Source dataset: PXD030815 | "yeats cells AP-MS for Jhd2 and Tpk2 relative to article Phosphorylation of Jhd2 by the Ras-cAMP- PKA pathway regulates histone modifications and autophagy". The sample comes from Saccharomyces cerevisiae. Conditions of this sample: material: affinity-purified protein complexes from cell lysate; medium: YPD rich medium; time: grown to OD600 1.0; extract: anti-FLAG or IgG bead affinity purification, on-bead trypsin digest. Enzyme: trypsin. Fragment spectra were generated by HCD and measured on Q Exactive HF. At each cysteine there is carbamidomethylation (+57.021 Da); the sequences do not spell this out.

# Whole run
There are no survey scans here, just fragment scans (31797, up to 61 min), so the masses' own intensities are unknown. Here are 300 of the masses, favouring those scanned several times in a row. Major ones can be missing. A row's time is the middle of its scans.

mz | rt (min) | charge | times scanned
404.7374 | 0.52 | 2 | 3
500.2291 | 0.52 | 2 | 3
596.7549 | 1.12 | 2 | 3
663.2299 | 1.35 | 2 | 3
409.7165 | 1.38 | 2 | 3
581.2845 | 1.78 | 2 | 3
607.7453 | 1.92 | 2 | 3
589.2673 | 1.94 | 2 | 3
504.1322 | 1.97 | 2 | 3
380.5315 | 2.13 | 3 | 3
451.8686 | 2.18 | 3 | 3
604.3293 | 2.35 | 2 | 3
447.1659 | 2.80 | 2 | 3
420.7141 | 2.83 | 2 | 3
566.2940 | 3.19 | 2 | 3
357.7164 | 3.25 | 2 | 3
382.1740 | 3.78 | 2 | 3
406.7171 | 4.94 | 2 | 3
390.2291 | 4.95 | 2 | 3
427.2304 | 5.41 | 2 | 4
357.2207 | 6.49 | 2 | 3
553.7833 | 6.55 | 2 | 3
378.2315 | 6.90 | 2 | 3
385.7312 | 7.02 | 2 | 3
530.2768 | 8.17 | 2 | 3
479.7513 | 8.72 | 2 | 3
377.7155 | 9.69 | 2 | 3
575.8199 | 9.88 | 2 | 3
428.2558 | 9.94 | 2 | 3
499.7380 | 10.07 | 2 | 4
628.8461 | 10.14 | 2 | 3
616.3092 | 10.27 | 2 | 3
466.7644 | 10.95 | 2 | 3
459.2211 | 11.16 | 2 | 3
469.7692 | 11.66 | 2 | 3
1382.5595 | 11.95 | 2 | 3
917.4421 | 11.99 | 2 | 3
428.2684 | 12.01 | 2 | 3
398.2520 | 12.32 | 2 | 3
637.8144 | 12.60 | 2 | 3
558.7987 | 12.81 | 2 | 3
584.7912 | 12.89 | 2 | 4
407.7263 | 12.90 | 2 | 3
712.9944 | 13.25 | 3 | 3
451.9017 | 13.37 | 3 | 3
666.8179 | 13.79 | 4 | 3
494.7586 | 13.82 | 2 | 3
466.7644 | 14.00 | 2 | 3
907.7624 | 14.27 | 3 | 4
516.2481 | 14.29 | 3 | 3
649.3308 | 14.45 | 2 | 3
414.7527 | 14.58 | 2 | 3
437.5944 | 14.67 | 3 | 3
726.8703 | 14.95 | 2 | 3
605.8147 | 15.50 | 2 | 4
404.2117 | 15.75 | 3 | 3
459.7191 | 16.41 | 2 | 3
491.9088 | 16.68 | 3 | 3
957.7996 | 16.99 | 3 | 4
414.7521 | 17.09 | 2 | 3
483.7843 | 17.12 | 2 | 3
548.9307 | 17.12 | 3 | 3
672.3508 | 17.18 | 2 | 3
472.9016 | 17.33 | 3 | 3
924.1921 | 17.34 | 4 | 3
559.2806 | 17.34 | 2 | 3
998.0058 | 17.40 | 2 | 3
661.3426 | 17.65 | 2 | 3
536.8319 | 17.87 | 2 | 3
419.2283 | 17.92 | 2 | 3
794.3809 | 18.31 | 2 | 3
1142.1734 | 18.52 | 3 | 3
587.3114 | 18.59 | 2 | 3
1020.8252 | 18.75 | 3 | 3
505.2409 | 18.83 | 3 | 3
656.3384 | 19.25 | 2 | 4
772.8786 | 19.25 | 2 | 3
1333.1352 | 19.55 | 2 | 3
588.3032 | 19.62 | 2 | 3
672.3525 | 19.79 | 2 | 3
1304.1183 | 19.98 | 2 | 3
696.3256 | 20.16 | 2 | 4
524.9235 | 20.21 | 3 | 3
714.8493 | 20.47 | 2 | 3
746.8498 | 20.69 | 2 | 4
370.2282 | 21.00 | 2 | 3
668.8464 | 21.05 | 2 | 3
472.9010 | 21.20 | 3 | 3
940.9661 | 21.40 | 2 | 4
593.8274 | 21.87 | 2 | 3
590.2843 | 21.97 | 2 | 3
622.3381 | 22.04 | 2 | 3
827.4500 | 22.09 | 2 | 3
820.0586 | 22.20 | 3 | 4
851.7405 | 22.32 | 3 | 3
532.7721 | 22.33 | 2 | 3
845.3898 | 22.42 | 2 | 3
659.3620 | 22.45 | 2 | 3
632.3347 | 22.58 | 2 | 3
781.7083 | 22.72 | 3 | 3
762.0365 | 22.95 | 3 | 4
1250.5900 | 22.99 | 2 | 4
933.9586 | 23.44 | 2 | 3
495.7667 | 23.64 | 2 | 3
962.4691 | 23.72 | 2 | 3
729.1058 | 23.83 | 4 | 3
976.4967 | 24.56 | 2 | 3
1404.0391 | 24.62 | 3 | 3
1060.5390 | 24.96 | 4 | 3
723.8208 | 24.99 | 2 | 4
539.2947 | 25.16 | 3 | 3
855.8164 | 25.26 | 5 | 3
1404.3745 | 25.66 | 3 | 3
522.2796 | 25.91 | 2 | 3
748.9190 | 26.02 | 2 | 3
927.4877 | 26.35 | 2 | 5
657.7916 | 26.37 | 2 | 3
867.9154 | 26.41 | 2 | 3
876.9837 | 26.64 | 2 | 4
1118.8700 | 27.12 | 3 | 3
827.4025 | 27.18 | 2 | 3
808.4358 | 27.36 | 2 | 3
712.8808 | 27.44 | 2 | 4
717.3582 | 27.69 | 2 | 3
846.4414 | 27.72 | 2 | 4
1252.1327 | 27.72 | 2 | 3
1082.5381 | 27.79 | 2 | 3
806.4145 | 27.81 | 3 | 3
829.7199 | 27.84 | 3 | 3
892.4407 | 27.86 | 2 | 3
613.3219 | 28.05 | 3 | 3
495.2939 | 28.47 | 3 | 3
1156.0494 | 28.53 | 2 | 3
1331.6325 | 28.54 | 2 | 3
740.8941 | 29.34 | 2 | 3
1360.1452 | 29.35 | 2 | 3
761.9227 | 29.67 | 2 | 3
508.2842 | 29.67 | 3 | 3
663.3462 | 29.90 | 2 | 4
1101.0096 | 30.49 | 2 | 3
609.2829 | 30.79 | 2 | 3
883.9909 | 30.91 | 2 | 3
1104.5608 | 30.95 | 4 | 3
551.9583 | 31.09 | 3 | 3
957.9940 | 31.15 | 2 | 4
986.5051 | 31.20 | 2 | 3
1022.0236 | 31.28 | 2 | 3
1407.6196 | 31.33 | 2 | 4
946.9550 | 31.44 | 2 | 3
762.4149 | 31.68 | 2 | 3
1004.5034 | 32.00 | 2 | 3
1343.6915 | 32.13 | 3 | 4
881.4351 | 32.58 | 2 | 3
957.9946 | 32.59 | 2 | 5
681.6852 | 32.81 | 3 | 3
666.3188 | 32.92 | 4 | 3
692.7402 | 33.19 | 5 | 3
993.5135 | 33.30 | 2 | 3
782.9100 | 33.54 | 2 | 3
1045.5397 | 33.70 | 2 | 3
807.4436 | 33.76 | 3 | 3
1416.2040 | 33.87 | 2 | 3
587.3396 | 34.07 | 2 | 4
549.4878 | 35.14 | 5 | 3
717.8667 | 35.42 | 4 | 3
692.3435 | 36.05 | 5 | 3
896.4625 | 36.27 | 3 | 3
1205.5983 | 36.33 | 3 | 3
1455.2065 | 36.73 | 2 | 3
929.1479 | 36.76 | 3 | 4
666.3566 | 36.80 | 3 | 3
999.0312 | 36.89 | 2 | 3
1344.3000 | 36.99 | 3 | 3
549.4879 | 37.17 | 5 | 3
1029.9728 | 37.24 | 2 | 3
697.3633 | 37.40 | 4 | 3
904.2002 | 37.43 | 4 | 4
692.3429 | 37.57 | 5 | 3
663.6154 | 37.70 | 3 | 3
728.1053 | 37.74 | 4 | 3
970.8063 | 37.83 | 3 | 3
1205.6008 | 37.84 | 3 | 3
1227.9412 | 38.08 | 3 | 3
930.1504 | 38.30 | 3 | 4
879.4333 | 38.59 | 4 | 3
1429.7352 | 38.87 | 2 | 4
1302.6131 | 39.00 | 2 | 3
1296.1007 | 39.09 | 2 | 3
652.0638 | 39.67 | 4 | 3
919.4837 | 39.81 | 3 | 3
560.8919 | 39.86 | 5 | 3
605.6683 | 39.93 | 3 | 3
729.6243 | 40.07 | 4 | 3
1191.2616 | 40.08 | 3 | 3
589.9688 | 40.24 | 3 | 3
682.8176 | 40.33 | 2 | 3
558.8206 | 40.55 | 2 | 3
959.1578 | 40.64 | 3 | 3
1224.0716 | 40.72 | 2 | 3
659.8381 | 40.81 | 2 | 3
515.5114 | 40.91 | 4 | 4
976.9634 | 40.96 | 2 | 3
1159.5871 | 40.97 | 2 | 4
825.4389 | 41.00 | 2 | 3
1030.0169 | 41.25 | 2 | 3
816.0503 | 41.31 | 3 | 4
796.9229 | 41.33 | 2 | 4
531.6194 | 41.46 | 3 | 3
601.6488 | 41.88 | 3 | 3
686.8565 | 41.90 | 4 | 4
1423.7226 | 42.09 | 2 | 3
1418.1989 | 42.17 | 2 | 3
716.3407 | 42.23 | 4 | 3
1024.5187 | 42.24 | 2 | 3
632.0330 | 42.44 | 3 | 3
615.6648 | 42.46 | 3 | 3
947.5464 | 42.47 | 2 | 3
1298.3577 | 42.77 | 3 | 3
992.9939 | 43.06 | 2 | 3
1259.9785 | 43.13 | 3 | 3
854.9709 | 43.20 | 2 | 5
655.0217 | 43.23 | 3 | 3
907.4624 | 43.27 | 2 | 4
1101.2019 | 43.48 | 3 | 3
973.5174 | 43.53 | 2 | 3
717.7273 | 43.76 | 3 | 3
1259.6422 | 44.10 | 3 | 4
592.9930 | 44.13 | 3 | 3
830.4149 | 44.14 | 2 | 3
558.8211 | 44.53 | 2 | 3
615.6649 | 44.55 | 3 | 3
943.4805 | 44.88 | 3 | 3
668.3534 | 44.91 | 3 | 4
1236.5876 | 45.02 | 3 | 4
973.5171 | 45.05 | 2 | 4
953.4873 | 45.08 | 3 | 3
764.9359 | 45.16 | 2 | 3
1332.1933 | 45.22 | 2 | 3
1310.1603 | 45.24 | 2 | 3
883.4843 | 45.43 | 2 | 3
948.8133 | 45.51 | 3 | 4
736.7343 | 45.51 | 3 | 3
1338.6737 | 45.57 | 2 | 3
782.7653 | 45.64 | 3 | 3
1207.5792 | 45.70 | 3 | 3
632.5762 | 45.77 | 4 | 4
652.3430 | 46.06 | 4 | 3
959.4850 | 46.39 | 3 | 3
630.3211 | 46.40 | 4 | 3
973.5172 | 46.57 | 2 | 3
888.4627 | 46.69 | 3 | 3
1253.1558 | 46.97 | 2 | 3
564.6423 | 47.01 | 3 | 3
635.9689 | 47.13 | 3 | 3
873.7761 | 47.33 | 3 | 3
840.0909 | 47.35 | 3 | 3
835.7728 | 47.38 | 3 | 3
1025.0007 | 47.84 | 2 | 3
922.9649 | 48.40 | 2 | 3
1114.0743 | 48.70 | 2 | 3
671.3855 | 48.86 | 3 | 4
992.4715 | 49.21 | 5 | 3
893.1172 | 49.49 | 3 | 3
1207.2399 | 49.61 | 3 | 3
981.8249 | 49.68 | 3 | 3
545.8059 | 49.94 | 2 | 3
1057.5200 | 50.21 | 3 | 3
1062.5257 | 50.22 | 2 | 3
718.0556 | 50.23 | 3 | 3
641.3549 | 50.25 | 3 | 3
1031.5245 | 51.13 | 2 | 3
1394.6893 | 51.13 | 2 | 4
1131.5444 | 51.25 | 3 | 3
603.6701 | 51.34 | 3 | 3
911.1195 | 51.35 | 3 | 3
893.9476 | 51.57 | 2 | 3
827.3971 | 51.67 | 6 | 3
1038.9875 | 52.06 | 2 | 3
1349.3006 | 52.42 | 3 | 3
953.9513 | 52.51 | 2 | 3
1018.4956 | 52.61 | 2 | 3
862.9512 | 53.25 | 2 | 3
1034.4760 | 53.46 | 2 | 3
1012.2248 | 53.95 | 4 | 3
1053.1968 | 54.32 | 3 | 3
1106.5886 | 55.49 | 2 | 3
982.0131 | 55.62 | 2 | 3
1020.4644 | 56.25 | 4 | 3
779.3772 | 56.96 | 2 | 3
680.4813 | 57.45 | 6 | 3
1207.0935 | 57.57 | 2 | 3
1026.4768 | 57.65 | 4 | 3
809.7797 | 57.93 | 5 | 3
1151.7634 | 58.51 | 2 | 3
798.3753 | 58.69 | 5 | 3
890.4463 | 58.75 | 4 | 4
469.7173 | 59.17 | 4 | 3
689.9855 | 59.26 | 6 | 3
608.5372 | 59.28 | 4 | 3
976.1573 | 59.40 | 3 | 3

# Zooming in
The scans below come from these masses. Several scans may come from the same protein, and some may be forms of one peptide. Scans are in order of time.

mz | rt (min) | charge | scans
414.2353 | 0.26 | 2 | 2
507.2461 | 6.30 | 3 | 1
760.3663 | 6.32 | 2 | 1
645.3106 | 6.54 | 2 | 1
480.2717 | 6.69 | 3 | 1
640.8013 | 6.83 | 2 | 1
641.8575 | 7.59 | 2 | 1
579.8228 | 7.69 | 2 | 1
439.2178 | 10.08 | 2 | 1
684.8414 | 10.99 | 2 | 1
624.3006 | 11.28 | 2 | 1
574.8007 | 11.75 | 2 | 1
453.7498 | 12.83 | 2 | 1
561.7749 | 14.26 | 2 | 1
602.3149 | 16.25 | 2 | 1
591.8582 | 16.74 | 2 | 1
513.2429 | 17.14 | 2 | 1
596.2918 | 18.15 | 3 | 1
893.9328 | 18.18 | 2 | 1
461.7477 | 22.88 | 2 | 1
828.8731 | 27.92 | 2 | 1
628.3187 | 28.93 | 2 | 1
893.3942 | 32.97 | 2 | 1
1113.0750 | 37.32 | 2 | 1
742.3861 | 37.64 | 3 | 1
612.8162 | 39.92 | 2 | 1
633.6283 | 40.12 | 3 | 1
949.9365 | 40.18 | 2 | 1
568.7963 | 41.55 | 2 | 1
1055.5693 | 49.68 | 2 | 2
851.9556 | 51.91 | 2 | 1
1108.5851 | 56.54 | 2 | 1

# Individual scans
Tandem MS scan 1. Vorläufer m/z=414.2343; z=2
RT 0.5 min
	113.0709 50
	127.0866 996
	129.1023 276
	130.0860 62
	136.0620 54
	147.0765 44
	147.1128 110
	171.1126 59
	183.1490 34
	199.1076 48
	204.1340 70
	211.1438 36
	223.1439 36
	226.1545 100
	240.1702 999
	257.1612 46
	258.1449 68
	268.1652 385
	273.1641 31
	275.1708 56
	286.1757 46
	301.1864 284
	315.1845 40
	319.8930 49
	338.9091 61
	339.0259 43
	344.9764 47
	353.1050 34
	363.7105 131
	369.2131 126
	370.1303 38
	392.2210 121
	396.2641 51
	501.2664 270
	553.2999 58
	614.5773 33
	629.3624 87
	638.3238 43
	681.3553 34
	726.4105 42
Fragment assignments: {"y1": 147.1128, "y2": 275.1708, "y4": 501.2664, "y5": 629.3624, "y5^2+": 315.1845, "y6": 726.4105, "y6^2+": 363.7105, "b2": 199.1076, "b5": 553.2999, "b6": 681.3553, "y1-18": 129.1023, "y1-17": 130.0860, "y2-18": 257.1612, "y2-17": 258.1449, "a2": 171.1126}
Candidates: {"TPKPEQK": "high"}
Protein: ATP-dependent molecular chaperone HSP82 (HSP82, P02829)

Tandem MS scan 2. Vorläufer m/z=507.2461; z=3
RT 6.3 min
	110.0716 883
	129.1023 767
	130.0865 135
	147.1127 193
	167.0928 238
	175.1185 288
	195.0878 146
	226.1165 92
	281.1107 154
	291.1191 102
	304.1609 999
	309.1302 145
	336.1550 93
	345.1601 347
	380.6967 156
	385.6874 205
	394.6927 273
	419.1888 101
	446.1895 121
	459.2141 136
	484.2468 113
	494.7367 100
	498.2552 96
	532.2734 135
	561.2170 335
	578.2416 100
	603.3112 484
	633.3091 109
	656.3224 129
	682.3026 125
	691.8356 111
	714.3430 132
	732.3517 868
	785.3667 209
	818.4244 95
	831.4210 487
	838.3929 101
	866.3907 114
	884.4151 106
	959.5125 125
Fragment assignments: {"y1": 175.1185, "y2": 304.1609, "y3": 419.1888, "y4": 532.2734, "y5": 603.3112, "y6": 732.3517, "y7": 831.4210, "y8": 959.5125, "y12^2+": 691.8356, "b2": 195.0878, "b3": 309.1302, "b4": 446.1895, "b5": 561.2170, "b5^2+": 281.1107, "b6^2+": 345.1601, "b7^2+": 394.6927, "b8^2+": 459.2141, "b9^2+": 494.7367, "y6-18": 714.3430, "b3-18": 291.1191, "b6-18^2+": 336.1550, "b7-18^2+": 385.6874, "a2": 167.0928, "H immonium": 110.0716}
Candidates: {"HGNHDKVEALDER": "high"}
Protein: Adenylosuccinate lyase (ADE13, Q05911)

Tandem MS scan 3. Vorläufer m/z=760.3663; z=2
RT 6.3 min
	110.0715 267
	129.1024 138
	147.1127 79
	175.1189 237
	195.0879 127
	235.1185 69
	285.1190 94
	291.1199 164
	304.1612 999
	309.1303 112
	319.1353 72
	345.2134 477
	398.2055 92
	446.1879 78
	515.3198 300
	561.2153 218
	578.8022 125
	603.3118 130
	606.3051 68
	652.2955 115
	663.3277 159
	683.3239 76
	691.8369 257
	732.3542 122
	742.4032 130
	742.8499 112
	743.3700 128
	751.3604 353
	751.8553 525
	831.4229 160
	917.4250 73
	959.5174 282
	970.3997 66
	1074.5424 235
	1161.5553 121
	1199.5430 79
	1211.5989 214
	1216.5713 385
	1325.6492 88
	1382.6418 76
Same neutral mass as scan 2, in a different charge state and at about the same time. The peaks in common include scan 2's b5, y1, y2, y5, y6, y7, y8 and y12^2+.
Fragment assignments: {"y1": 175.1189, "y2": 304.1612, "y5": 603.3118, "y6": 732.3542, "y7": 831.4229, "y8": 959.5174, "y9": 1074.5424, "y10": 1211.5989, "y10^2+": 606.3051, "y11": 1325.6492, "y11^2+": 663.3277, "y12^2+": 691.8369, "b2": 195.0879, "b3": 309.1303, "b4": 446.1879, "b5": 561.2153, "b8": 917.4250, "b11": 1216.5713, "y12-17^2+": 683.3239, "b3-18": 291.1199, "b11-17": 1199.5430, "precursor-18^2+": 751.3604, "precursor-17^2+": 751.8553, "H immonium": 110.0715}
Candidates: {"HGNHDKVEALDER": "high"}
Protein: Adenylosuccinate lyase (ADE13, Q05911)

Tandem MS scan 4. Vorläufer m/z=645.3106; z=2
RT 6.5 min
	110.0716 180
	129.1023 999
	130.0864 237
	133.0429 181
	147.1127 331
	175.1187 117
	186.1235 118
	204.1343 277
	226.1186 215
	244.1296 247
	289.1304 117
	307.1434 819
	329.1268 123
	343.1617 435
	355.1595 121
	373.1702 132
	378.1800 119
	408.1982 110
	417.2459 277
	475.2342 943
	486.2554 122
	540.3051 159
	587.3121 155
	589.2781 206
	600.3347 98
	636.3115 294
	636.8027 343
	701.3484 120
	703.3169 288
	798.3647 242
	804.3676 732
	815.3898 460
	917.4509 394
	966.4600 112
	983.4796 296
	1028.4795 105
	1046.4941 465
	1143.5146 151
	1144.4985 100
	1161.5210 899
Fragment assignments: {"y1": 147.1127, "y2": 307.1434, "y3": 378.1800, "y4": 475.2342, "y5": 589.2781, "y6": 703.3169, "y7": 804.3676, "y8": 917.4509, "y9": 1046.4941, "y10": 1161.5210, "b2": 244.1296, "b3": 373.1702, "b4": 486.2554, "b6": 701.3484, "b7": 815.3898, "b7^2+": 408.1982, "b9": 983.4796, "b10": 1143.5146, "y1-18": 129.1023, "y1-17": 130.0864, "y2-18": 289.1304, "y9-18": 1028.4795, "y10-17": 1144.4985, "b2-18": 226.1186, "b3-18": 355.1595, "b7-17": 798.3647, "b9-17": 966.4600, "precursor-18^2+": 636.3115, "precursor-17^2+": 636.8027, "int(PAC)": 329.1268, "C(cam) immonium": 133.0429}
Candidates: {"KDELTNNPACK": "high"}
Protein: Adenylate kinase (ADK1, P07170)

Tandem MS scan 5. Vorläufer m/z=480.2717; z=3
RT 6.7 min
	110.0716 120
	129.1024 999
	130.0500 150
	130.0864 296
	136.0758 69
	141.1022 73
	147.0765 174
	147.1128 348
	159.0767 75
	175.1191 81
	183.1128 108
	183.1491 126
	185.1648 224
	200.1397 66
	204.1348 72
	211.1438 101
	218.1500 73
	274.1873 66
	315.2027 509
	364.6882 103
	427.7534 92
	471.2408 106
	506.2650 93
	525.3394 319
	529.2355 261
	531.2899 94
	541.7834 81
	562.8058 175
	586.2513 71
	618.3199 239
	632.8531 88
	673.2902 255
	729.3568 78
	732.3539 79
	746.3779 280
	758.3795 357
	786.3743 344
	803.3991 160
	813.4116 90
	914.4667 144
Fragment assignments: {"y1": 147.1128, "y2": 218.1500, "y3": 315.2027, "y5": 525.3394, "b4": 529.2355, "b6": 673.2902, "b7": 786.3743, "b8": 914.4667, "b9^2+": 506.2650, "b10^2+": 562.8058, "y1-18": 129.1024, "y1-17": 130.0864, "y2-18": 200.1397, "y12-18^2+": 632.8531, "a7": 758.3795, "int(PL-28)": 183.1491, "int(PL)": 211.1438}
Candidates: {"REQDGSLKPLPAK": "high"}
Protein: Alanine--tRNA ligase, mitochondrial (ALA1, P40825)

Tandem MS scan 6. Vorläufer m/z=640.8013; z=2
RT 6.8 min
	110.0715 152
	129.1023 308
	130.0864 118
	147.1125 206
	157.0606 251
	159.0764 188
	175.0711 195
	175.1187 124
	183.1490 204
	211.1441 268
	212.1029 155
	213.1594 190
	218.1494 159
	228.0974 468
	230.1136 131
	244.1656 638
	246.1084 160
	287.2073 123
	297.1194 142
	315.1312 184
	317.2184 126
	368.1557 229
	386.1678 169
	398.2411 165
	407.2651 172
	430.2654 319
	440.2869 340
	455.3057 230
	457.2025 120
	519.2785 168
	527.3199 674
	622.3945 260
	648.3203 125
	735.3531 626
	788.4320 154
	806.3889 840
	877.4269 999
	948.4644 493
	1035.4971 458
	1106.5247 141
Fragment assignments: {"y1": 147.1125, "y2": 218.1494, "y3": 317.2184, "y5": 519.2785, "y6": 648.3203, "y7": 735.3531, "y8": 806.3889, "y9": 877.4269, "y10": 948.4644, "y11": 1035.4971, "y12": 1106.5247, "b2": 175.0711, "b3": 246.1084, "y1-18": 129.1023, "y1-17": 130.0864, "b2-18": 157.0606, "b3-18": 228.0974, "b4-18": 315.1312, "b5-18": 386.1678, "b6-18": 457.2025, "int(SA)": 159.0764, "int(ASA-18)": 212.1029, "int(ASA)": 230.1136}
Candidates: {"SSASAAASESDVAK": "high"}
Protein: Large ribosomal subunit protein uL13B (RPL16B, P26785)

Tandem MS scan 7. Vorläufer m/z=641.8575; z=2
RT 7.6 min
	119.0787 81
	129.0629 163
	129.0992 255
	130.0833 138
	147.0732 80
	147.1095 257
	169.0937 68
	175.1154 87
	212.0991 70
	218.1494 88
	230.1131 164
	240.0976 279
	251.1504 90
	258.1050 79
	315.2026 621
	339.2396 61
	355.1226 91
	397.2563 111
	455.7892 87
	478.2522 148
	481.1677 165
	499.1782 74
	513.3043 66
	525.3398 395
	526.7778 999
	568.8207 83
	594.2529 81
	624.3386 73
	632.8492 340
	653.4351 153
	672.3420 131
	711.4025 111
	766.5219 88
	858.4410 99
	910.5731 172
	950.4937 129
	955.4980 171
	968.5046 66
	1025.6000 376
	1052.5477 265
Relative to scan 5, this peptide measures about 156.09 Da lighter. Recurring here: that scan's y2, y3 and y5.
Fragment assignments: {"y2": 218.1494, "y3": 315.2026, "y5": 525.3398, "y6": 653.4351, "y7": 766.5219, "y9": 910.5731, "y9^2+": 455.7892, "y10": 1025.6000, "y10^2+": 513.3043, "b9": 968.5046, "y11-17^2+": 568.8207, "b2-18": 240.0976, "b3-18": 355.1226, "b5-18": 499.1782, "b9-18": 950.4937, "a2": 230.1131, "precursor-18^2+": 632.8492, "int(LKP)": 339.2396}
Candidates: {"EQDGSLKPLPAK": "fairly high"}
Protein: Alanine--tRNA ligase, mitochondrial (ALA1, P40825)

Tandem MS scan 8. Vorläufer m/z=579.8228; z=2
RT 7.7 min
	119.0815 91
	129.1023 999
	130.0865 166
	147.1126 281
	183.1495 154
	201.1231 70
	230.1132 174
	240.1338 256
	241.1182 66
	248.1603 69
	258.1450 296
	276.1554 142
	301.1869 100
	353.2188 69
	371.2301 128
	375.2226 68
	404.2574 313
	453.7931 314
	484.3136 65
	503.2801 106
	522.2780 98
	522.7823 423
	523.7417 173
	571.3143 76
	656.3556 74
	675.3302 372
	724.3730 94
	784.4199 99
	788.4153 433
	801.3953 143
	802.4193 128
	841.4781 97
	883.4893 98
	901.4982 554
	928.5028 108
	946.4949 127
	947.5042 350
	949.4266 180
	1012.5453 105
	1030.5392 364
Fragment assignments: {"y1": 147.1126, "y2": 276.1554, "y3": 375.2226, "y4": 503.2801, "y6": 675.3302, "y7": 788.4153, "y8": 901.4982, "y9": 1030.5392, "b2": 258.1450, "b3": 371.2301, "b4": 484.3136, "b6": 656.3556, "b7": 784.4199, "b8": 883.4893, "y1-18": 129.1023, "y1-17": 130.0865, "b2-18": 240.1338, "b2-17": 241.1182, "b3-18": 353.2188, "precursor-17^2+": 571.3143}
Candidates: {"KEILGDQVEK": "high"}
Protein: ATP-dependent molecular chaperone HSP82 (HSP82, P02829)

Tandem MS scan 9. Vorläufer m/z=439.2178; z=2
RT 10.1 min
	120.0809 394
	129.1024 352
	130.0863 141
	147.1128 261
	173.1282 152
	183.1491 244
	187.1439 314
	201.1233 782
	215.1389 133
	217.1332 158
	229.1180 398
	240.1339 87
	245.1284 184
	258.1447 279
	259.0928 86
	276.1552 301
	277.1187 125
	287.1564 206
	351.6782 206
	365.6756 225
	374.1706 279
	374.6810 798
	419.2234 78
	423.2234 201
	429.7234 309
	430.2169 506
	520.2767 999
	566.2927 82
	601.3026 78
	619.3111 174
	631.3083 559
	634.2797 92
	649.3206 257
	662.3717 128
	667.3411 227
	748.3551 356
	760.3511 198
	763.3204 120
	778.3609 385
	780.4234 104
Fragment assignments: {"y1": 147.1128, "y2": 276.1552, "y3": 423.2234, "y4": 520.2767, "y5": 649.3206, "y6": 778.3609, "b2": 229.1180, "y1-18": 129.1024, "y1-17": 130.0863, "y2-18": 258.1447, "y5-18": 631.3083, "y6-18": 760.3511, "a2": 201.1233, "precursor-18^2+": 430.2169, "int(PF-28)": 217.1332, "int(PF)": 245.1284, "int(EE)": 259.0928, "int(FE)": 277.1187, "int(EPF)": 374.1706, "F immonium": 120.0809}
Candidates: {"VEEPFEK": "high"}
Protein: Adenylosuccinate lyase (ADE13, Q05911)

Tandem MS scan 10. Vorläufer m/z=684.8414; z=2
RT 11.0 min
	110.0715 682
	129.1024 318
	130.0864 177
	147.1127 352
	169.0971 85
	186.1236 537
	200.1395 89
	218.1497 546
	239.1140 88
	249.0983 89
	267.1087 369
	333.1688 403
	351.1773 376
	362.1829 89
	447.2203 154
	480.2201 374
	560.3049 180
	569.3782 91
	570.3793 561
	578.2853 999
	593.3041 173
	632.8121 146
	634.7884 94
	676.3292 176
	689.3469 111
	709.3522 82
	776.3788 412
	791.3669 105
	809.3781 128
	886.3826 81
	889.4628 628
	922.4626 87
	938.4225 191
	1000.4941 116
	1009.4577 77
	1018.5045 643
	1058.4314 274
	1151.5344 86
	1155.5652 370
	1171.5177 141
Fragment assignments: {"y1": 147.1127, "y2": 218.1497, "y4": 447.2203, "y5": 560.3049, "y6": 689.3469, "y7": 776.3788, "y8": 889.4628, "y9": 1018.5045, "y10": 1155.5652, "y10^2+": 578.2853, "b3": 351.1773, "b4": 480.2201, "b5": 593.3041, "b7": 809.3781, "b8": 922.4626, "b10": 1151.5344, "y1-18": 129.1024, "y1-17": 130.0864, "y2-18": 200.1395, "y9-18": 1000.4941, "b3-18": 333.1688, "b7-18": 791.3669, "a2": 186.1236, "precursor-17^2+": 676.3292, "int(HE-28)": 239.1140, "int(HE-18)": 249.0983, "int(HE)": 267.1087, "H immonium": 110.0715}
Candidates: {"NVHELSELNDAK": "high"}
Protein: Alanine--tRNA ligase, mitochondrial (ALA1, P40825)

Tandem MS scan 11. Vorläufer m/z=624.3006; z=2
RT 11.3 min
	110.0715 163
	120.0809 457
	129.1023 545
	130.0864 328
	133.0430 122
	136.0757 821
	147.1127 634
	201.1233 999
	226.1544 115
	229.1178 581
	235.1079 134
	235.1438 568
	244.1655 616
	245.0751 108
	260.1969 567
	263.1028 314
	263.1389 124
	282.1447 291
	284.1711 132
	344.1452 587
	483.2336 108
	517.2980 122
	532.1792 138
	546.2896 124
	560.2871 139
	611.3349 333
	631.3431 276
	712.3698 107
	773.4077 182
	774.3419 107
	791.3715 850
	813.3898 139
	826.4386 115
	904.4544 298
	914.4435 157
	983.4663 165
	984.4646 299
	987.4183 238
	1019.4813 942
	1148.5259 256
Fragment assignments: {"y1": 147.1127, "y2": 260.1969, "y4": 517.2980, "y5": 631.3431, "y6": 791.3715, "y7": 904.4544, "y8": 1019.4813, "y9": 1148.5259, "b2": 229.1178, "b3": 344.1452, "y1-18": 129.1023, "y1-17": 130.0864, "y6-17": 774.3419, "a2": 201.1233, "int(ED)": 245.0751, "int(CNEQ)": 532.1792, "C(cam) immonium": 133.0430}
Candidates: {"VEDICNEQIK": "high"}
Protein: Alanine--tRNA ligase, mitochondrial (ALA1, P40825)

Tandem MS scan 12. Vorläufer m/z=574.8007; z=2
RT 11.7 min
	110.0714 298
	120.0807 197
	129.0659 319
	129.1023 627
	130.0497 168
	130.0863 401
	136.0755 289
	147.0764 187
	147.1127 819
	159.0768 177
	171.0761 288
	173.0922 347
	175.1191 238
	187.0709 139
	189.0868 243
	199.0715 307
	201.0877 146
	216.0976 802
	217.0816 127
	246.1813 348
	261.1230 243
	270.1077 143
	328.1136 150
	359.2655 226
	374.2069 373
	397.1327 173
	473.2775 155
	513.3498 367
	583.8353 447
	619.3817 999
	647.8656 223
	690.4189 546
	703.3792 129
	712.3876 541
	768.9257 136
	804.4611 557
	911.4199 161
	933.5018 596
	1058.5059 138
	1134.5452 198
Fragment assignments: {"y1": 147.1127, "y2": 246.1813, "y3": 359.2655, "y5": 619.3817, "y6": 690.4189, "y7": 804.4611, "y8": 933.5018, "b2": 216.0976, "y1-18": 129.1023, "y1-17": 130.0863, "b2-17": 199.0715, "b3-17": 328.1136, "int(PY)": 261.1230, "int(PYL)": 374.2069, "int(PYLV)": 473.2775, "Y immonium": 136.0755}
Candidates: {"TNENAPYLVK": "high"}
Protein: Alanine--tRNA ligase, mitochondrial (ALA1, P40825)

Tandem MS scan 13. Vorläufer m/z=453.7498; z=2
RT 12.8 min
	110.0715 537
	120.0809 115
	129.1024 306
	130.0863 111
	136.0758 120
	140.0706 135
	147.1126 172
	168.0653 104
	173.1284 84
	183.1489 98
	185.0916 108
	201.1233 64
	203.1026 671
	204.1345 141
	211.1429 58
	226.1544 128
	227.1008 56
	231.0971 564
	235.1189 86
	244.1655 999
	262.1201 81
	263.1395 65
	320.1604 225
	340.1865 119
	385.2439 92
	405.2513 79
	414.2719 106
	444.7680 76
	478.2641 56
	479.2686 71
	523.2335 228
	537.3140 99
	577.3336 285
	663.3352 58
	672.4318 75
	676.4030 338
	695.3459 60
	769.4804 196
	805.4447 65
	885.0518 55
Fragment assignments: {"y1": 147.1126, "y2": 244.1655, "y4": 414.2719, "y5": 577.3336, "y6": 676.4030, "y7": 805.4447, "b2": 231.0971, "b6": 663.3352, "y1-18": 129.1024, "y1-17": 130.0863, "y2-18": 226.1544, "a2": 203.1026, "int(IP-28)": 183.1489, "int(IP)": 211.1429, "int(VY)": 263.1395, "int(VYG)": 320.1604, "Y immonium": 136.0758}
Candidates: {"TEVYGIPK": "high"}
Protein: Alanine--tRNA ligase, mitochondrial (ALA1, P40825)

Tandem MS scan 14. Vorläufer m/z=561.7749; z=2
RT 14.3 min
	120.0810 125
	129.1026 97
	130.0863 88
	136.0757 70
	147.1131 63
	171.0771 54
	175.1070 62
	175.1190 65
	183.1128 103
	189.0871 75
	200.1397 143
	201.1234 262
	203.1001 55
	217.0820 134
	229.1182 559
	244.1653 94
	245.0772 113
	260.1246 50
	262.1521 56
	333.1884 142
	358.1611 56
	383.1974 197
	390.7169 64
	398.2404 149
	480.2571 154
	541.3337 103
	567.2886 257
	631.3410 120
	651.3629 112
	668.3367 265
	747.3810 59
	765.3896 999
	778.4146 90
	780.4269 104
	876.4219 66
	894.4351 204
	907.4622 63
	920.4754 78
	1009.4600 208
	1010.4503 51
Fragment assignments: {"y1": 175.1190, "y2": 262.1521, "y3": 333.1884, "y4": 480.2571, "y5": 567.2886, "y6": 668.3367, "y7": 765.3896, "y7^2+": 383.1974, "y8": 894.4351, "y9": 1009.4600, "b2": 229.1182, "b3": 358.1611, "y7-18": 747.3810, "y8-18": 876.4219, "a2": 201.1234, "int(TS-18)": 171.0771, "int(TS)": 189.0871, "int(DE-28)": 217.0820, "int(DE)": 245.0772, "F immonium": 120.0810}
Candidates: {"LDEPTSFASR": "high"}
Protein: ATP-dependent molecular chaperone HSP82 (HSP82, P02829)

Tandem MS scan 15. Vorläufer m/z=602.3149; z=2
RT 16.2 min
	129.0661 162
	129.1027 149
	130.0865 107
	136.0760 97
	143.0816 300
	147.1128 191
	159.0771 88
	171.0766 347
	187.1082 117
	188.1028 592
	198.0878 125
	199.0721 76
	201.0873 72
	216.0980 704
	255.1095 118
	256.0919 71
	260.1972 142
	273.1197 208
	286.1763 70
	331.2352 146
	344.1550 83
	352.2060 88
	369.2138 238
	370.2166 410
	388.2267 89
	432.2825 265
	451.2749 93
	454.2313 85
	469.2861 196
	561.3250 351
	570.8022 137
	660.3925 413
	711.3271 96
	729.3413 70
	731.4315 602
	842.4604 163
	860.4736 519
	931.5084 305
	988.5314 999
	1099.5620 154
Fragment assignments: {"y1": 147.1128, "y2": 260.1972, "y3": 331.2352, "y4": 432.2825, "y5": 561.3250, "y6": 660.3925, "y7": 731.4315, "y8": 860.4736, "y9": 931.5084, "y10": 988.5314, "b2": 216.0980, "b3": 273.1197, "b4": 344.1550, "y1-18": 129.1027, "y1-17": 130.0865, "y8-18": 842.4604, "b2-18": 198.0878, "b2-17": 199.0721, "b3-18": 255.1095, "b3-17": 256.0919, "a2": 188.1028, "int(GA)": 129.0661, "int(TG)": 159.0771, "int(AE)": 201.0873, "int(TAL)": 286.1763}
Candidates: {"NTGAEAVETALK": "high"}
Protein: Ornithine aminotransferase (CAR2, P07991)

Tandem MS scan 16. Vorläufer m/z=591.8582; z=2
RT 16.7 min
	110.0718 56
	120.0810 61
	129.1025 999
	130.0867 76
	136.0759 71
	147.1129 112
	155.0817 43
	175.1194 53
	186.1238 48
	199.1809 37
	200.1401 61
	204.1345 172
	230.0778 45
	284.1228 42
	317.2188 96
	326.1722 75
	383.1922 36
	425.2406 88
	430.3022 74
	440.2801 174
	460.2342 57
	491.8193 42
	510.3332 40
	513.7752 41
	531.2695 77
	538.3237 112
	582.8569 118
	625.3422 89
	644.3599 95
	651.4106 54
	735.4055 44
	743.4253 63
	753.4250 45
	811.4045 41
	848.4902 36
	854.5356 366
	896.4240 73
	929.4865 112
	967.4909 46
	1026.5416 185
Fragment assignments: {"y1": 147.1129, "y2": 204.1345, "y3": 317.2188, "y4": 430.3022, "y8": 854.5356, "y9^2+": 491.8193, "y1-18": 129.1025, "y1-17": 130.0867, "y2-18": 186.1238, "b7-18": 735.4055, "b8-18": 848.4902, "b8-17^2+": 425.2406, "precursor-18^2+": 582.8569, "int(PDI)": 326.1722, "int(PDIVL)": 538.3237, "int(PDIVLL)": 651.4106}
Candidates: {"EAKPDIVLLGK": "high"}
Protein: Ornithine aminotransferase (CAR2, P07991)

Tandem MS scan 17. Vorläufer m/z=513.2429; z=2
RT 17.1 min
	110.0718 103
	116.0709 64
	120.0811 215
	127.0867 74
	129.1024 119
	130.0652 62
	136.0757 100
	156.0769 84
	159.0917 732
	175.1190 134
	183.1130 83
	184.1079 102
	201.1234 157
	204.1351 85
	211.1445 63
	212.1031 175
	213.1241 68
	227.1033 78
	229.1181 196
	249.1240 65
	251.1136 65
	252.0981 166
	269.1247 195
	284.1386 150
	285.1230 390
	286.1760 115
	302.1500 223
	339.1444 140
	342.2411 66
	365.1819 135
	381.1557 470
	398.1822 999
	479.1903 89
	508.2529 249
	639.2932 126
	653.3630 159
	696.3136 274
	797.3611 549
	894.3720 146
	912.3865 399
Fragment assignments: {"y1": 175.1190, "y4": 508.2529, "y5": 639.2932, "y6": 696.3136, "y7": 797.3611, "y8": 912.3865, "b2": 229.1181, "y8-18": 894.3720, "a2": 201.1234, "F immonium": 120.0811}
Candidates: {"IDTGMGFER": "fairly high"}
Protein: Alanine--tRNA ligase, mitochondrial (ALA1, P40825)

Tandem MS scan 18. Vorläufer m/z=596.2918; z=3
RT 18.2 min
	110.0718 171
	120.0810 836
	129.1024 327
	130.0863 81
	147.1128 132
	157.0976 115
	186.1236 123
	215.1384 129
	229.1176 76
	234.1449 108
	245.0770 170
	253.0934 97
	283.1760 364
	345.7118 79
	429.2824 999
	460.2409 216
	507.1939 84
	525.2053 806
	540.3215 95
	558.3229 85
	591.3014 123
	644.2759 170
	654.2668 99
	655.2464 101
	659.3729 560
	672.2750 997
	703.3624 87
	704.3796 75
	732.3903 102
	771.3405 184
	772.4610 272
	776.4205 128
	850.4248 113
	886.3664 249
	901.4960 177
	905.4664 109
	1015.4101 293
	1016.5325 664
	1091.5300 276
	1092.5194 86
Fragment assignments: {"y1": 147.1128, "y4": 429.2824, "y5": 558.3229, "y6": 659.3729, "y7": 772.4610, "y8": 901.4960, "y9": 1016.5325, "b2": 253.0934, "b5": 525.2053, "b6": 672.2750, "b7": 771.3405, "b8": 886.3664, "b9": 1015.4101, "y1-18": 129.1024, "y1-17": 130.0863, "b5-18": 507.1939, "b6-18": 654.2668, "b6-17": 655.2464, "a6": 644.2759, "int(GK)": 186.1236, "int(IT)": 215.1384, "int(DE)": 245.0770, "int(PGK)": 283.1760, "H immonium": 110.0718, "F immonium": 120.0810}
Candidates: {"HDGTNFVDEITEPGKK": "high"}
Protein: Alanine--tRNA ligase, mitochondrial (ALA1, P40825)

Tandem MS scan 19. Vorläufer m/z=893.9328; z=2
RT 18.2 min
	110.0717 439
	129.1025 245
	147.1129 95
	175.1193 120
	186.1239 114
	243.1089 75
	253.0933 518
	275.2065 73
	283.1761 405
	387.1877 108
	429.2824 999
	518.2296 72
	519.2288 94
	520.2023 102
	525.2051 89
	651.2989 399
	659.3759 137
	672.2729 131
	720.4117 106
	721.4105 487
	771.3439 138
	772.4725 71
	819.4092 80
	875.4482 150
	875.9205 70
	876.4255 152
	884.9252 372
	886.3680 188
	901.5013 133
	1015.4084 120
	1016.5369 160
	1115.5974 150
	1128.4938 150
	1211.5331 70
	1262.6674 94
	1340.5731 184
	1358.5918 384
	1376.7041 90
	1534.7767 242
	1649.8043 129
The same neutral mass as scan 18, in a different charge state and at about the same time. Recurring here: that scan's b7, b8, b9, y1, y4, y6, y8 and y9.
Fragment assignments: {"y1": 147.1129, "y2": 275.2065, "y4": 429.2824, "y6": 659.3759, "y8": 901.5013, "y9": 1016.5369, "y10": 1115.5974, "y11": 1262.6674, "y12": 1376.7041, "y14": 1534.7767, "y15": 1649.8043, "b2": 253.0933, "b5": 525.2051, "b6": 672.2729, "b7": 771.3439, "b8": 886.3680, "b9": 1015.4084, "b10": 1128.4938, "b12": 1358.5918, "y1-18": 129.1025, "b11-18": 1211.5331, "b12-18": 1340.5731, "precursor-18^2+": 884.9252, "int(GK)": 186.1239, "int(PGK)": 283.1761, "H immonium": 110.0717}
Candidates: {"HDGTNFVDEITEPGKK": "high"}
Protein: Alanine--tRNA ligase, mitochondrial (ALA1, P40825)

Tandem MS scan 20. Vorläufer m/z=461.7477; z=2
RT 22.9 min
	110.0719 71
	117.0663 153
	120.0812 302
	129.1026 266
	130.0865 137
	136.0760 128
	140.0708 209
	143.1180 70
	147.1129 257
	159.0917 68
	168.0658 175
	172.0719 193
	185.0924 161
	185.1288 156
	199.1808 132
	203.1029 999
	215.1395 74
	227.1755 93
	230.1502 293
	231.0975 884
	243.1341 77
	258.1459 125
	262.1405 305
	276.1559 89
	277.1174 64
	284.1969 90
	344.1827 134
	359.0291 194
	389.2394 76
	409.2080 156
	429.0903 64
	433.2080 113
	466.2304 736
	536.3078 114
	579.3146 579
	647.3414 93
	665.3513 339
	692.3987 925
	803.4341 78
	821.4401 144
Fragment assignments: {"y1": 147.1129, "y2": 262.1405, "y3": 409.2080, "y4": 466.2304, "y5": 579.3146, "y6": 692.3987, "y7": 821.4401, "b2": 231.0975, "b3": 344.1827, "y1-18": 129.1026, "y1-17": 130.0865, "y7-18": 803.4341, "a2": 203.1029, "int(LL-28)": 199.1808, "int(EL-28)": 215.1395, "int(LL)": 227.1755, "int(EL)": 243.1341, "int(LLG)": 284.1969, "int(LGFD)": 433.2080, "F immonium": 120.0812}
Candidates: {"TELLGFDK": "high"}
Protein: Adenylosuccinate lyase (ADE13, Q05911)

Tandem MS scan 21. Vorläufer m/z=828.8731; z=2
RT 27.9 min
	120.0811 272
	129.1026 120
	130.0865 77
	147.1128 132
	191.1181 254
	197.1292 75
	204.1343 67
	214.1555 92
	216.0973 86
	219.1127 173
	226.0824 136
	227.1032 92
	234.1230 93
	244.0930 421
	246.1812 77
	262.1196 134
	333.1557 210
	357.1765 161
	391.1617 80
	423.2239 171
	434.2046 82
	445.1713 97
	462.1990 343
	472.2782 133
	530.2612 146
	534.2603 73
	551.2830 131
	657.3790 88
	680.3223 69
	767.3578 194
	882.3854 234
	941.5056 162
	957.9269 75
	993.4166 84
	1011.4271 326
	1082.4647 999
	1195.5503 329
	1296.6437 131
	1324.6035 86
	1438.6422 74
Fragment assignments: {"y1": 147.1128, "y3": 423.2239, "y4": 551.2830, "y5": 680.3223, "y6": 767.3578, "y7": 882.3854, "y8": 1011.4271, "y9": 1082.4647, "y10": 1195.5503, "y11": 1324.6035, "y12": 1438.6422, "b2": 219.1127, "b3": 333.1557, "b4": 462.1990, "y1-18": 129.1026, "y1-17": 130.0865, "y4-17": 534.2603, "y8-18": 993.4166, "b4-17": 445.1713, "a2": 191.1181, "a4": 434.2046, "int(NE-28)": 216.0973, "int(NE-18)": 226.0824, "int(FN-28)": 234.1230, "int(NE)": 244.0930, "int(FN)": 262.1196, "int(NEI)": 357.1765, "int(FNE)": 391.1617, "F immonium": 120.0811}
Candidates: {"AFNEIAEDSEQFEK": "high"}
Protein: ATP-dependent molecular chaperone HSP82 (HSP82, P02829)

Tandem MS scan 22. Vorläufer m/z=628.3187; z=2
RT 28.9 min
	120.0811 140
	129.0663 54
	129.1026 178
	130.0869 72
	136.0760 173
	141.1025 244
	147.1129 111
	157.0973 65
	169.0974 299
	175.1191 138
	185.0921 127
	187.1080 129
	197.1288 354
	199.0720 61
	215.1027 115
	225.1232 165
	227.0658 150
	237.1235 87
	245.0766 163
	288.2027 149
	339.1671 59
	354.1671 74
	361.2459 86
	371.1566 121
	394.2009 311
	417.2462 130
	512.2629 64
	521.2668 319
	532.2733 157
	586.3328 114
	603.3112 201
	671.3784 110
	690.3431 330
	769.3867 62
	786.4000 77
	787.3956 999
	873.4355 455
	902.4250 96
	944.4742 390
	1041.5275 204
Fragment assignments: {"y1": 147.1129, "y3": 361.2459, "y5": 671.3784, "y6": 786.4000, "y7": 873.4355, "y8": 944.4742, "y9": 1041.5275, "y9^2+": 521.2668, "b2": 215.1027, "y1-18": 129.1026, "y1-17": 130.0869, "y9-18^2+": 512.2629, "a2": 187.1080, "int(DPAS)": 371.1566, "F immonium": 120.0811, "Y immonium": 136.0760}
Candidates: {"VDPASDFYTLK": "fairly high"}
Protein: Alanine--tRNA ligase, mitochondrial (ALA1, P40825)

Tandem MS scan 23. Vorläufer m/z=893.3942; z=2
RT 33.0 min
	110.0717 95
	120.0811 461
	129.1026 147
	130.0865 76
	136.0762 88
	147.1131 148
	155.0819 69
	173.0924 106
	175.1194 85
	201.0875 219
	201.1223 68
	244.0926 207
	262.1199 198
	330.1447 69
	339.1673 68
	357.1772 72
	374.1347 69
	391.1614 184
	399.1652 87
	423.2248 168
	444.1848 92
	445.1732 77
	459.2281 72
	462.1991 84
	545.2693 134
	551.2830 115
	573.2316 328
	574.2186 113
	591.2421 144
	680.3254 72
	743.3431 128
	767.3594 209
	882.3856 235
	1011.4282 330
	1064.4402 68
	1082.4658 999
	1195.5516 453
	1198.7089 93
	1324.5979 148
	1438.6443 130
Against scan 21, this peptide measures about 129.04 Da heavier. Recurring here: scan 21's y5, y6, y7, y8, y9, y10, y11 and y12. Shifted by that mass: scan 21's b3 to 462.1991 (b4 here), b4 to 591.2421 (b5 here).
Fragment assignments: {"y1": 147.1131, "y3": 423.2248, "y4": 551.2830, "y5": 680.3254, "y6": 767.3594, "y7": 882.3856, "y8": 1011.4282, "y9": 1082.4658, "y10": 1195.5516, "y11": 1324.5979, "y12": 1438.6443, "b2": 201.0875, "b4": 462.1991, "b5": 591.2421, "y1-18": 129.1026, "y1-17": 130.0865, "b3-18": 330.1447, "b4-18": 444.1848, "b4-17": 445.1732, "b5-18": 573.2316, "b5-17": 574.2186, "a2": 173.0924, "int(NE)": 244.0926, "int(FN)": 262.1199, "int(NEI-18)": 339.1673, "int(NEI)": 357.1772, "int(FNE)": 391.1614, "F immonium": 120.0811}
Candidates: {"EAFNEIAEDSEQFEK": "high"}
Protein: ATP-dependent molecular chaperone HSP82 (HSP82, P02829)

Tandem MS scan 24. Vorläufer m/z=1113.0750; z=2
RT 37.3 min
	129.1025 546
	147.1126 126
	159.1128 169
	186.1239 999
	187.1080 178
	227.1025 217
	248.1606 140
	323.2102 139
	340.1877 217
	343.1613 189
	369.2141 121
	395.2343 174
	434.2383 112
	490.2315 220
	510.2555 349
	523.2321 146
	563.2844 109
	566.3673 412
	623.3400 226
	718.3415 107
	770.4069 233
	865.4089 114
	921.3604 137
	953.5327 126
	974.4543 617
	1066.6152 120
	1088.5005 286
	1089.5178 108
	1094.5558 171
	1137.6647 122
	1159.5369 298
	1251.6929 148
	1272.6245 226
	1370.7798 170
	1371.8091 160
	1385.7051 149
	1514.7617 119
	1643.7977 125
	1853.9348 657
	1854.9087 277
Fragment assignments: {"y1": 147.1126, "y2": 248.1606, "y3": 434.2383, "y4": 563.2844, "y8": 974.4543, "y9": 1088.5005, "y10": 1159.5369, "y11": 1272.6245, "y12": 1385.7051, "y13": 1514.7617, "y14": 1643.7977, "y16": 1853.9348, "b2": 187.1080, "b9": 953.5327, "b10": 1066.6152, "b11": 1137.6647, "b12": 1251.6929, "y1-18": 129.1025, "a2": 159.1128, "int(GK)": 186.1239, "int(PIE)": 340.1877}
Candidates: {"SVGKPIEELLANPANEEWTK": "high"}
Protein: Alanine--tRNA ligase, mitochondrial (ALA1, P40825)

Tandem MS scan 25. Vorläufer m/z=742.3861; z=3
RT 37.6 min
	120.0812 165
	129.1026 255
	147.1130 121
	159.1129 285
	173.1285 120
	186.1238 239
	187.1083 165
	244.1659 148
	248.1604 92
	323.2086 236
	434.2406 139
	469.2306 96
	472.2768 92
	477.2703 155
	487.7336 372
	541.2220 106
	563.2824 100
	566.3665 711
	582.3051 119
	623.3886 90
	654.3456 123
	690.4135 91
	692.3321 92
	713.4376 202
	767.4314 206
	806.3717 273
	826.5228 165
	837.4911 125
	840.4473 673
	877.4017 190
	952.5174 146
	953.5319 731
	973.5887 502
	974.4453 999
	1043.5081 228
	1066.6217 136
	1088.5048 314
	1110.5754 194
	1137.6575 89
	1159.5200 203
Same neutral mass as scan 24, at another charge and at about the same time. Recurring here: scan 24's b9, b10, b11, y1, y2, y3, y4 and y9.
Fragment assignments: {"y1": 147.1130, "y2": 248.1604, "y3": 434.2406, "y4": 563.2824, "y5": 692.3321, "y6": 806.3717, "y7": 877.4017, "y8^2+": 487.7336, "y9": 1088.5048, "b2": 187.1083, "b8": 840.4473, "b9": 953.5319, "b9^2+": 477.2703, "b10": 1066.6217, "b11": 1137.6575, "y1-18": 129.1026, "a2": 159.1129, "int(GK)": 186.1238, "int(PIEE)": 469.2306}
Candidates: {"SVGKPIEELLANPANEEWTK": "high"}
Protein: Alanine--tRNA ligase, mitochondrial (ALA1, P40825)

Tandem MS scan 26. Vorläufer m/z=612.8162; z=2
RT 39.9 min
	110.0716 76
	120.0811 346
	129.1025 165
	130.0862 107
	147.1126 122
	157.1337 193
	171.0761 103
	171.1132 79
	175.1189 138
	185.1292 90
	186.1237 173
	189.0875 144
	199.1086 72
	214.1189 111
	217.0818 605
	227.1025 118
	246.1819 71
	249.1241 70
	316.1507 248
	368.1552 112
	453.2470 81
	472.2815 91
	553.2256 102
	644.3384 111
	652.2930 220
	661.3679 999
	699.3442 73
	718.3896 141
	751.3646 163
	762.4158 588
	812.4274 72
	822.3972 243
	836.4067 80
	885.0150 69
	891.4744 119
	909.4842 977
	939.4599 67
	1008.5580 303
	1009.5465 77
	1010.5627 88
Fragment assignments: {"y1": 175.1189, "y5": 661.3679, "y6": 762.4158, "y7": 909.4842, "y8": 1008.5580, "b2": 217.0818, "b3": 316.1507, "y5-17": 644.3384, "y7-18": 891.4744, "a2": 189.0875, "int(TP-28)": 171.1132, "int(TP)": 199.1086, "int(FT)": 249.1241, "F immonium": 120.0811}
Candidates: {"TDVFTPLFER": "high"}
Protein: Alanine--tRNA ligase, mitochondrial (ALA1, P40825)

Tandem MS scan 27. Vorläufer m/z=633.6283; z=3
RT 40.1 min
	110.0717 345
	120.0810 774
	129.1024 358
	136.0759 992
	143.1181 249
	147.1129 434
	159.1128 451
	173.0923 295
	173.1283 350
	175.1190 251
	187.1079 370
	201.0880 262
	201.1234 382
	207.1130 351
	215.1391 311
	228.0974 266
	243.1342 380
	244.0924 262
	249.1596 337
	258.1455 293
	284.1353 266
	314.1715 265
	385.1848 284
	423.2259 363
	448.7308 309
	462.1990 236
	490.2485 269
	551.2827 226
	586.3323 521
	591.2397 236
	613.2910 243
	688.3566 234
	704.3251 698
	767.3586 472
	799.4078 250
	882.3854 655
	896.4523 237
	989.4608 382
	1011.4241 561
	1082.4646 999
Against scan 23, this peptide measures about 113.09 Da heavier. The peaks in common include that scan's y1, y3, y4, y6, y7, y8 and y9. Shifted by that mass: scan 23's b2 to 314.1715 (b3 here), b5 to 704.3251 (b6 here).
Fragment assignments: {"y1": 147.1129, "y3": 423.2259, "y4": 551.2827, "y6": 767.3586, "y7": 882.3854, "y8": 1011.4241, "y9": 1082.4646, "b2": 243.1342, "b3": 314.1715, "b6": 704.3251, "y1-18": 129.1024, "y2-18": 258.1455, "a2": 215.1391, "int(EA-28)": 173.0923, "int(EA)": 201.0880, "int(NE)": 244.0924, "int(EAFN)": 462.1990, "F immonium": 120.0810}
Candidates: {"IEAFNEIAEDSEQFEK": "high"}
Protein: ATP-dependent molecular chaperone HSP82 (HSP82, P02829)

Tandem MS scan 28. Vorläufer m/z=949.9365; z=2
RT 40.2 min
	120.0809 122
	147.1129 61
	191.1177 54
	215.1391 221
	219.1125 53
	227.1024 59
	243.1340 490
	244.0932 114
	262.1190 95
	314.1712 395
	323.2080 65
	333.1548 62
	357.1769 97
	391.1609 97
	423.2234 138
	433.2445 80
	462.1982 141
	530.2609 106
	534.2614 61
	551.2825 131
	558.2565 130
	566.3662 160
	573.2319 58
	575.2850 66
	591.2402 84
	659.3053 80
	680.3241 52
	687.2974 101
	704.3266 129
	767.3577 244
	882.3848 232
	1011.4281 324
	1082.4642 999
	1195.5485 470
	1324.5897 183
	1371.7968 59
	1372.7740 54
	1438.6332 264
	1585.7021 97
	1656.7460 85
The same neutral mass as scan 27, at another charge and at about the same time. The peaks in common include scan 27's b6, y1, y3, y4, y6, y7, y8 and y9.
Fragment assignments: {"y1": 147.1129, "y3": 423.2234, "y4": 551.2825, "y5": 680.3241, "y6": 767.3577, "y7": 882.3848, "y8": 1011.4281, "y9": 1082.4642, "y10": 1195.5485, "y11": 1324.5897, "y12": 1438.6332, "y13": 1585.7021, "y14": 1656.7460, "b2": 243.1340, "b3": 314.1712, "b5": 575.2850, "b6": 704.3266, "y4-17": 534.2614, "b5-17": 558.2565, "b6-17": 687.2974, "a2": 215.1391, "int(AF-28)": 191.1177, "int(AF)": 219.1125, "int(NE)": 244.0932, "int(FN)": 262.1190, "int(AFN)": 333.1548, "int(NEI)": 357.1769, "int(FNE)": 391.1609, "int(EAFN)": 462.1982, "F immonium": 120.0809}
Candidates: {"IEAFNEIAEDSEQFEK": "high"}
Protein: ATP-dependent molecular chaperone HSP82 (HSP82, P02829)

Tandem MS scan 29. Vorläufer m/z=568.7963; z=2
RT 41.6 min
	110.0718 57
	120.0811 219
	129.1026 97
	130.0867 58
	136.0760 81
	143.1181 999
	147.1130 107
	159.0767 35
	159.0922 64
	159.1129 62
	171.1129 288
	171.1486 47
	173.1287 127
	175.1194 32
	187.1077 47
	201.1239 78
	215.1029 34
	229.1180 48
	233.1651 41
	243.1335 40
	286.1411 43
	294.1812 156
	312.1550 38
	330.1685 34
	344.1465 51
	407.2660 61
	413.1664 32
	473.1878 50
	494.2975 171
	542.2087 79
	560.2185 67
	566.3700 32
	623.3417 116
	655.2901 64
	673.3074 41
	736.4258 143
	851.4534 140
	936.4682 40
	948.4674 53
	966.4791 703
Fragment assignments: {"y1": 147.1130, "y2": 294.1812, "y3": 407.2660, "y4": 494.2975, "y5": 623.3417, "y6": 736.4258, "y7": 851.4534, "y8": 966.4791, "b2": 171.1129, "b3": 286.1411, "y1-18": 129.1026, "y1-17": 130.0867, "y8-18": 948.4674, "a2": 143.1181, "int(SL-28)": 173.1287, "int(VD-28)": 187.1077, "int(SL)": 201.1239, "int(VD)": 215.1029, "int(DL)": 229.1180, "int(LE)": 243.1335, "int(LES-18)": 312.1550, "int(LES)": 330.1685, "int(DDL)": 344.1465, "int(DDLE)": 473.1878, "F immonium": 120.0811}
Candidates: {"AVDDLESLFK": "high"}
Protein: Alanine--tRNA ligase, mitochondrial (ALA1, P40825)

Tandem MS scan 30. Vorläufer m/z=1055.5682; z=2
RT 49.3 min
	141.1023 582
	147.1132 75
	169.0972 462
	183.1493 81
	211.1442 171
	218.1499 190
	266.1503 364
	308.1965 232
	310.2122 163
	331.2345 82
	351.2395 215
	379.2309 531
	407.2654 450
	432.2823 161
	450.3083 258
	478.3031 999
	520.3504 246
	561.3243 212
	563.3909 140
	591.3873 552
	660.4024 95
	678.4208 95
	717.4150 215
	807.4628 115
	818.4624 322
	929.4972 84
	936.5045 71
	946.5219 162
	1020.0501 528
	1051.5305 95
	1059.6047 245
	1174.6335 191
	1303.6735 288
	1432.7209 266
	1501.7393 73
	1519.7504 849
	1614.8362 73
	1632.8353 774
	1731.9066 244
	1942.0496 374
Fragment assignments: {"y1": 147.1132, "y2": 218.1499, "y3": 331.2345, "y4": 432.2823, "y5": 561.3243, "y7": 717.4150, "y8": 818.4624, "y9": 946.5219, "y10": 1059.6047, "y11": 1174.6335, "y12": 1303.6735, "y13": 1432.7209, "y14": 1519.7504, "y15": 1632.8353, "y16": 1731.9066, "y18": 1942.0496, "y19^2+": 1020.0501, "b2": 169.0972, "b3": 266.1503, "b4": 379.2309, "b5": 478.3031, "b6": 591.3873, "b7": 678.4208, "b8": 807.4628, "b9": 936.5045, "b10": 1051.5305, "y9-17": 929.4972, "y14-18": 1501.7393, "y15-18": 1614.8362, "a2": 141.1023, "a4": 351.2395, "a5": 450.3083, "a6": 563.3909, "int(PL-28)": 183.1493, "int(PL)": 211.1442, "int(PPL)": 308.1965, "int(PLV)": 310.2122, "int(PPLV)": 407.2654, "int(PPLVI)": 520.3504}
Candidates: {"APPLVISEEDLQTGVETIAK": "high"}
Protein: Ornithine aminotransferase (CAR2, P07991)

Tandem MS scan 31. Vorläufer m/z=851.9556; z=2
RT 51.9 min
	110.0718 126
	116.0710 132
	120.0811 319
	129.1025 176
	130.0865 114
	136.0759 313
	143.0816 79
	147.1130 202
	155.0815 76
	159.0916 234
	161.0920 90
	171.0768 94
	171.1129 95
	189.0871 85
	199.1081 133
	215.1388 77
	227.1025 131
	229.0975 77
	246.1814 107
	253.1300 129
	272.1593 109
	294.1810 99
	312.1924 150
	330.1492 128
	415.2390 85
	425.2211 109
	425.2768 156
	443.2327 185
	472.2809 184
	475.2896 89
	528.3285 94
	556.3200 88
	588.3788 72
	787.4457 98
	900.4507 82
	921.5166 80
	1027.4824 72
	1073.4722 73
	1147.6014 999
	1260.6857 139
Fragment assignments: {"y1": 147.1130, "y5": 475.2896, "y6": 588.3788, "y9": 921.5166, "y11": 1147.6014, "y12": 1260.6857, "b2": 229.0975, "b3": 330.1492, "b4": 443.2327, "b5": 556.3200, "y1-18": 129.1025, "y1-17": 130.0865, "b4-18": 425.2211, "a4": 415.2390, "int(LG)": 171.1129, "int(PT)": 199.1081, "int(TL)": 215.1388, "int(PE)": 227.1025, "int(GIT)": 272.1593, "int(PTL-18)": 294.1810, "int(PTL)": 312.1924, "int(PTLL)": 425.2768, "F immonium": 120.0811}
Candidates: {"MPTLLPEGFELGGITK": "high"}
Protein: Porphobilinogen deaminase (HEM3, P28789)

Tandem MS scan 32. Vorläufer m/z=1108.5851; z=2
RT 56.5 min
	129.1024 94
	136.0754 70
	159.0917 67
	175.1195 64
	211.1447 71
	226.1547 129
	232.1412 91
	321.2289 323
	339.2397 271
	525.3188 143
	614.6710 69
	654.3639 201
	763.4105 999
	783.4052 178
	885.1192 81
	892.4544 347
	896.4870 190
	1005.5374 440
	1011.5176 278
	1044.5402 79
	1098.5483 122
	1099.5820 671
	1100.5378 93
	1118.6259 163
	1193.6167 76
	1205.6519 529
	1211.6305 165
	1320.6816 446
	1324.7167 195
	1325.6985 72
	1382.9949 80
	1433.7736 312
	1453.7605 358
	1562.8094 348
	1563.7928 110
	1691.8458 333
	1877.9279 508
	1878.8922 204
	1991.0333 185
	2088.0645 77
Fragment assignments: {"y1": 175.1195, "y2": 232.1412, "y7": 763.4105, "y8": 892.4544, "y9": 1005.5374, "y10": 1118.6259, "y11": 1205.6519, "y12": 1320.6816, "y13": 1433.7736, "y14": 1562.8094, "y15": 1691.8458, "y16": 1877.9279, "y17": 1991.0333, "y18": 2088.0645, "y18^2+": 1044.5402, "b2": 226.1547, "b3": 339.2397, "b4": 525.3188, "b5": 654.3639, "b6": 783.4052, "b7": 896.4870, "b8": 1011.5176, "b9": 1098.5483, "b10": 1211.6305, "b11": 1324.7167, "b12": 1453.7605, "b3-18": 321.2289, "b10-18": 1193.6167, "precursor-18^2+": 1099.5820, "int(PI)": 211.1447, "W immonium": 159.0917}
Candidates: {"KPIWEELDSLLEPSTFVGR": "high"}
Protein: Adenylosuccinate lyase (ADE13, Q05911)

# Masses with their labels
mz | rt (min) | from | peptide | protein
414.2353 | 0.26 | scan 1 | TPKPEQK | HSP82
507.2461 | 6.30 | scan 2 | HGNHDKVEALDER | ADE13
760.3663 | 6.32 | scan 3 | HGNHDKVEALDER | ADE13
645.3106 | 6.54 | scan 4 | KDELTNNPACK | ADK1
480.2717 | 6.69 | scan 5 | REQDGSLKPLPAK | ALA1
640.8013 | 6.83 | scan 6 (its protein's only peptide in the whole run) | SSASAAASESDVAK | RPL16B (rests on one peptide)
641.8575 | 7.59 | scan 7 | EQDGSLKPLPAK | ALA1
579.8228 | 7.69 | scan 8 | KEILGDQVEK | HSP82
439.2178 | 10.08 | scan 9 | VEEPFEK | ADE13
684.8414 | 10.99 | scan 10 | NVHELSELNDAK | ALA1
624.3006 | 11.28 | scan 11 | VEDICNEQIK | ALA1
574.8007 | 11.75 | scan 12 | TNENAPYLVK | ALA1
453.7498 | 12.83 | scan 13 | TEVYGIPK | ALA1
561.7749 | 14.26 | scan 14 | LDEPTSFASR | HSP82
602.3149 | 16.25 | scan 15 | NTGAEAVETALK | CAR2
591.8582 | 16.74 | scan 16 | EAKPDIVLLGK | CAR2
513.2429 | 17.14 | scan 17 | IDTGMGFER | ALA1
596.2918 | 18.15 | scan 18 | HDGTNFVDEITEPGKK | ALA1
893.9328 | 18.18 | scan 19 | HDGTNFVDEITEPGKK | ALA1
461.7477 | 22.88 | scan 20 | TELLGFDK | ADE13
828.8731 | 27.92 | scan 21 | AFNEIAEDSEQFEK | HSP82
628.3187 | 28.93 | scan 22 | VDPASDFYTLK | ALA1
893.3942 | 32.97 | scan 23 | EAFNEIAEDSEQFEK | HSP82
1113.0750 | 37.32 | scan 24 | SVGKPIEELLANPANEEWTK | ALA1
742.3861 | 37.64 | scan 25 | SVGKPIEELLANPANEEWTK | ALA1
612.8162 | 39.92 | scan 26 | TDVFTPLFER | ALA1
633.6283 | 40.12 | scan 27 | IEAFNEIAEDSEQFEK | HSP82
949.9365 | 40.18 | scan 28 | IEAFNEIAEDSEQFEK | HSP82
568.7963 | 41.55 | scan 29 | AVDDLESLFK | ALA1
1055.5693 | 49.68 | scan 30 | APPLVISEEDLQTGVETIAK | CAR2
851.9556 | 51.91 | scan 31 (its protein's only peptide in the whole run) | MPTLLPEGFELGGITK | HEM3 (rests on one peptide)
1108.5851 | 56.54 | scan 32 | KPIWEELDSLLEPSTFVGR | ADE13

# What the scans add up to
- Scans 1, 8, 14, 21, 23, 27 and 28: 6 peptides of ATP-dependent molecular chaperone HSP82 (HSP82, P02829). These scans cover residues 67-73, 401-416, 555-564 and 658-667 of its 709 residues.
- Scans 2, 3, 9, 20 and 32: 4 peptides of Adenylosuccinate lyase (ADE13, Q05911). These scans cover residues 210-222, 224-231, 275-281 and 431-449 of its 482 residues.
- Scans 5, 7, 10, 11, 12, 13, 17, 18, 19, 22, 24, 25, 26 and 29: 12 peptides of Alanine--tRNA ligase, mitochondrial (ALA1, P40825). These scans cover residues 86-96, 152-159, 253-265, 267-275, 289-298, 499-510, 533-548, 673-682, 719-738, 867-876 and 969-978 of its 983 residues.
- Scans 15, 16 and 30: 3 peptides of Ornithine aminotransferase (CAR2, P07991). These scans cover residues 108-119, 262-272 and 400-419 of its 424 residues.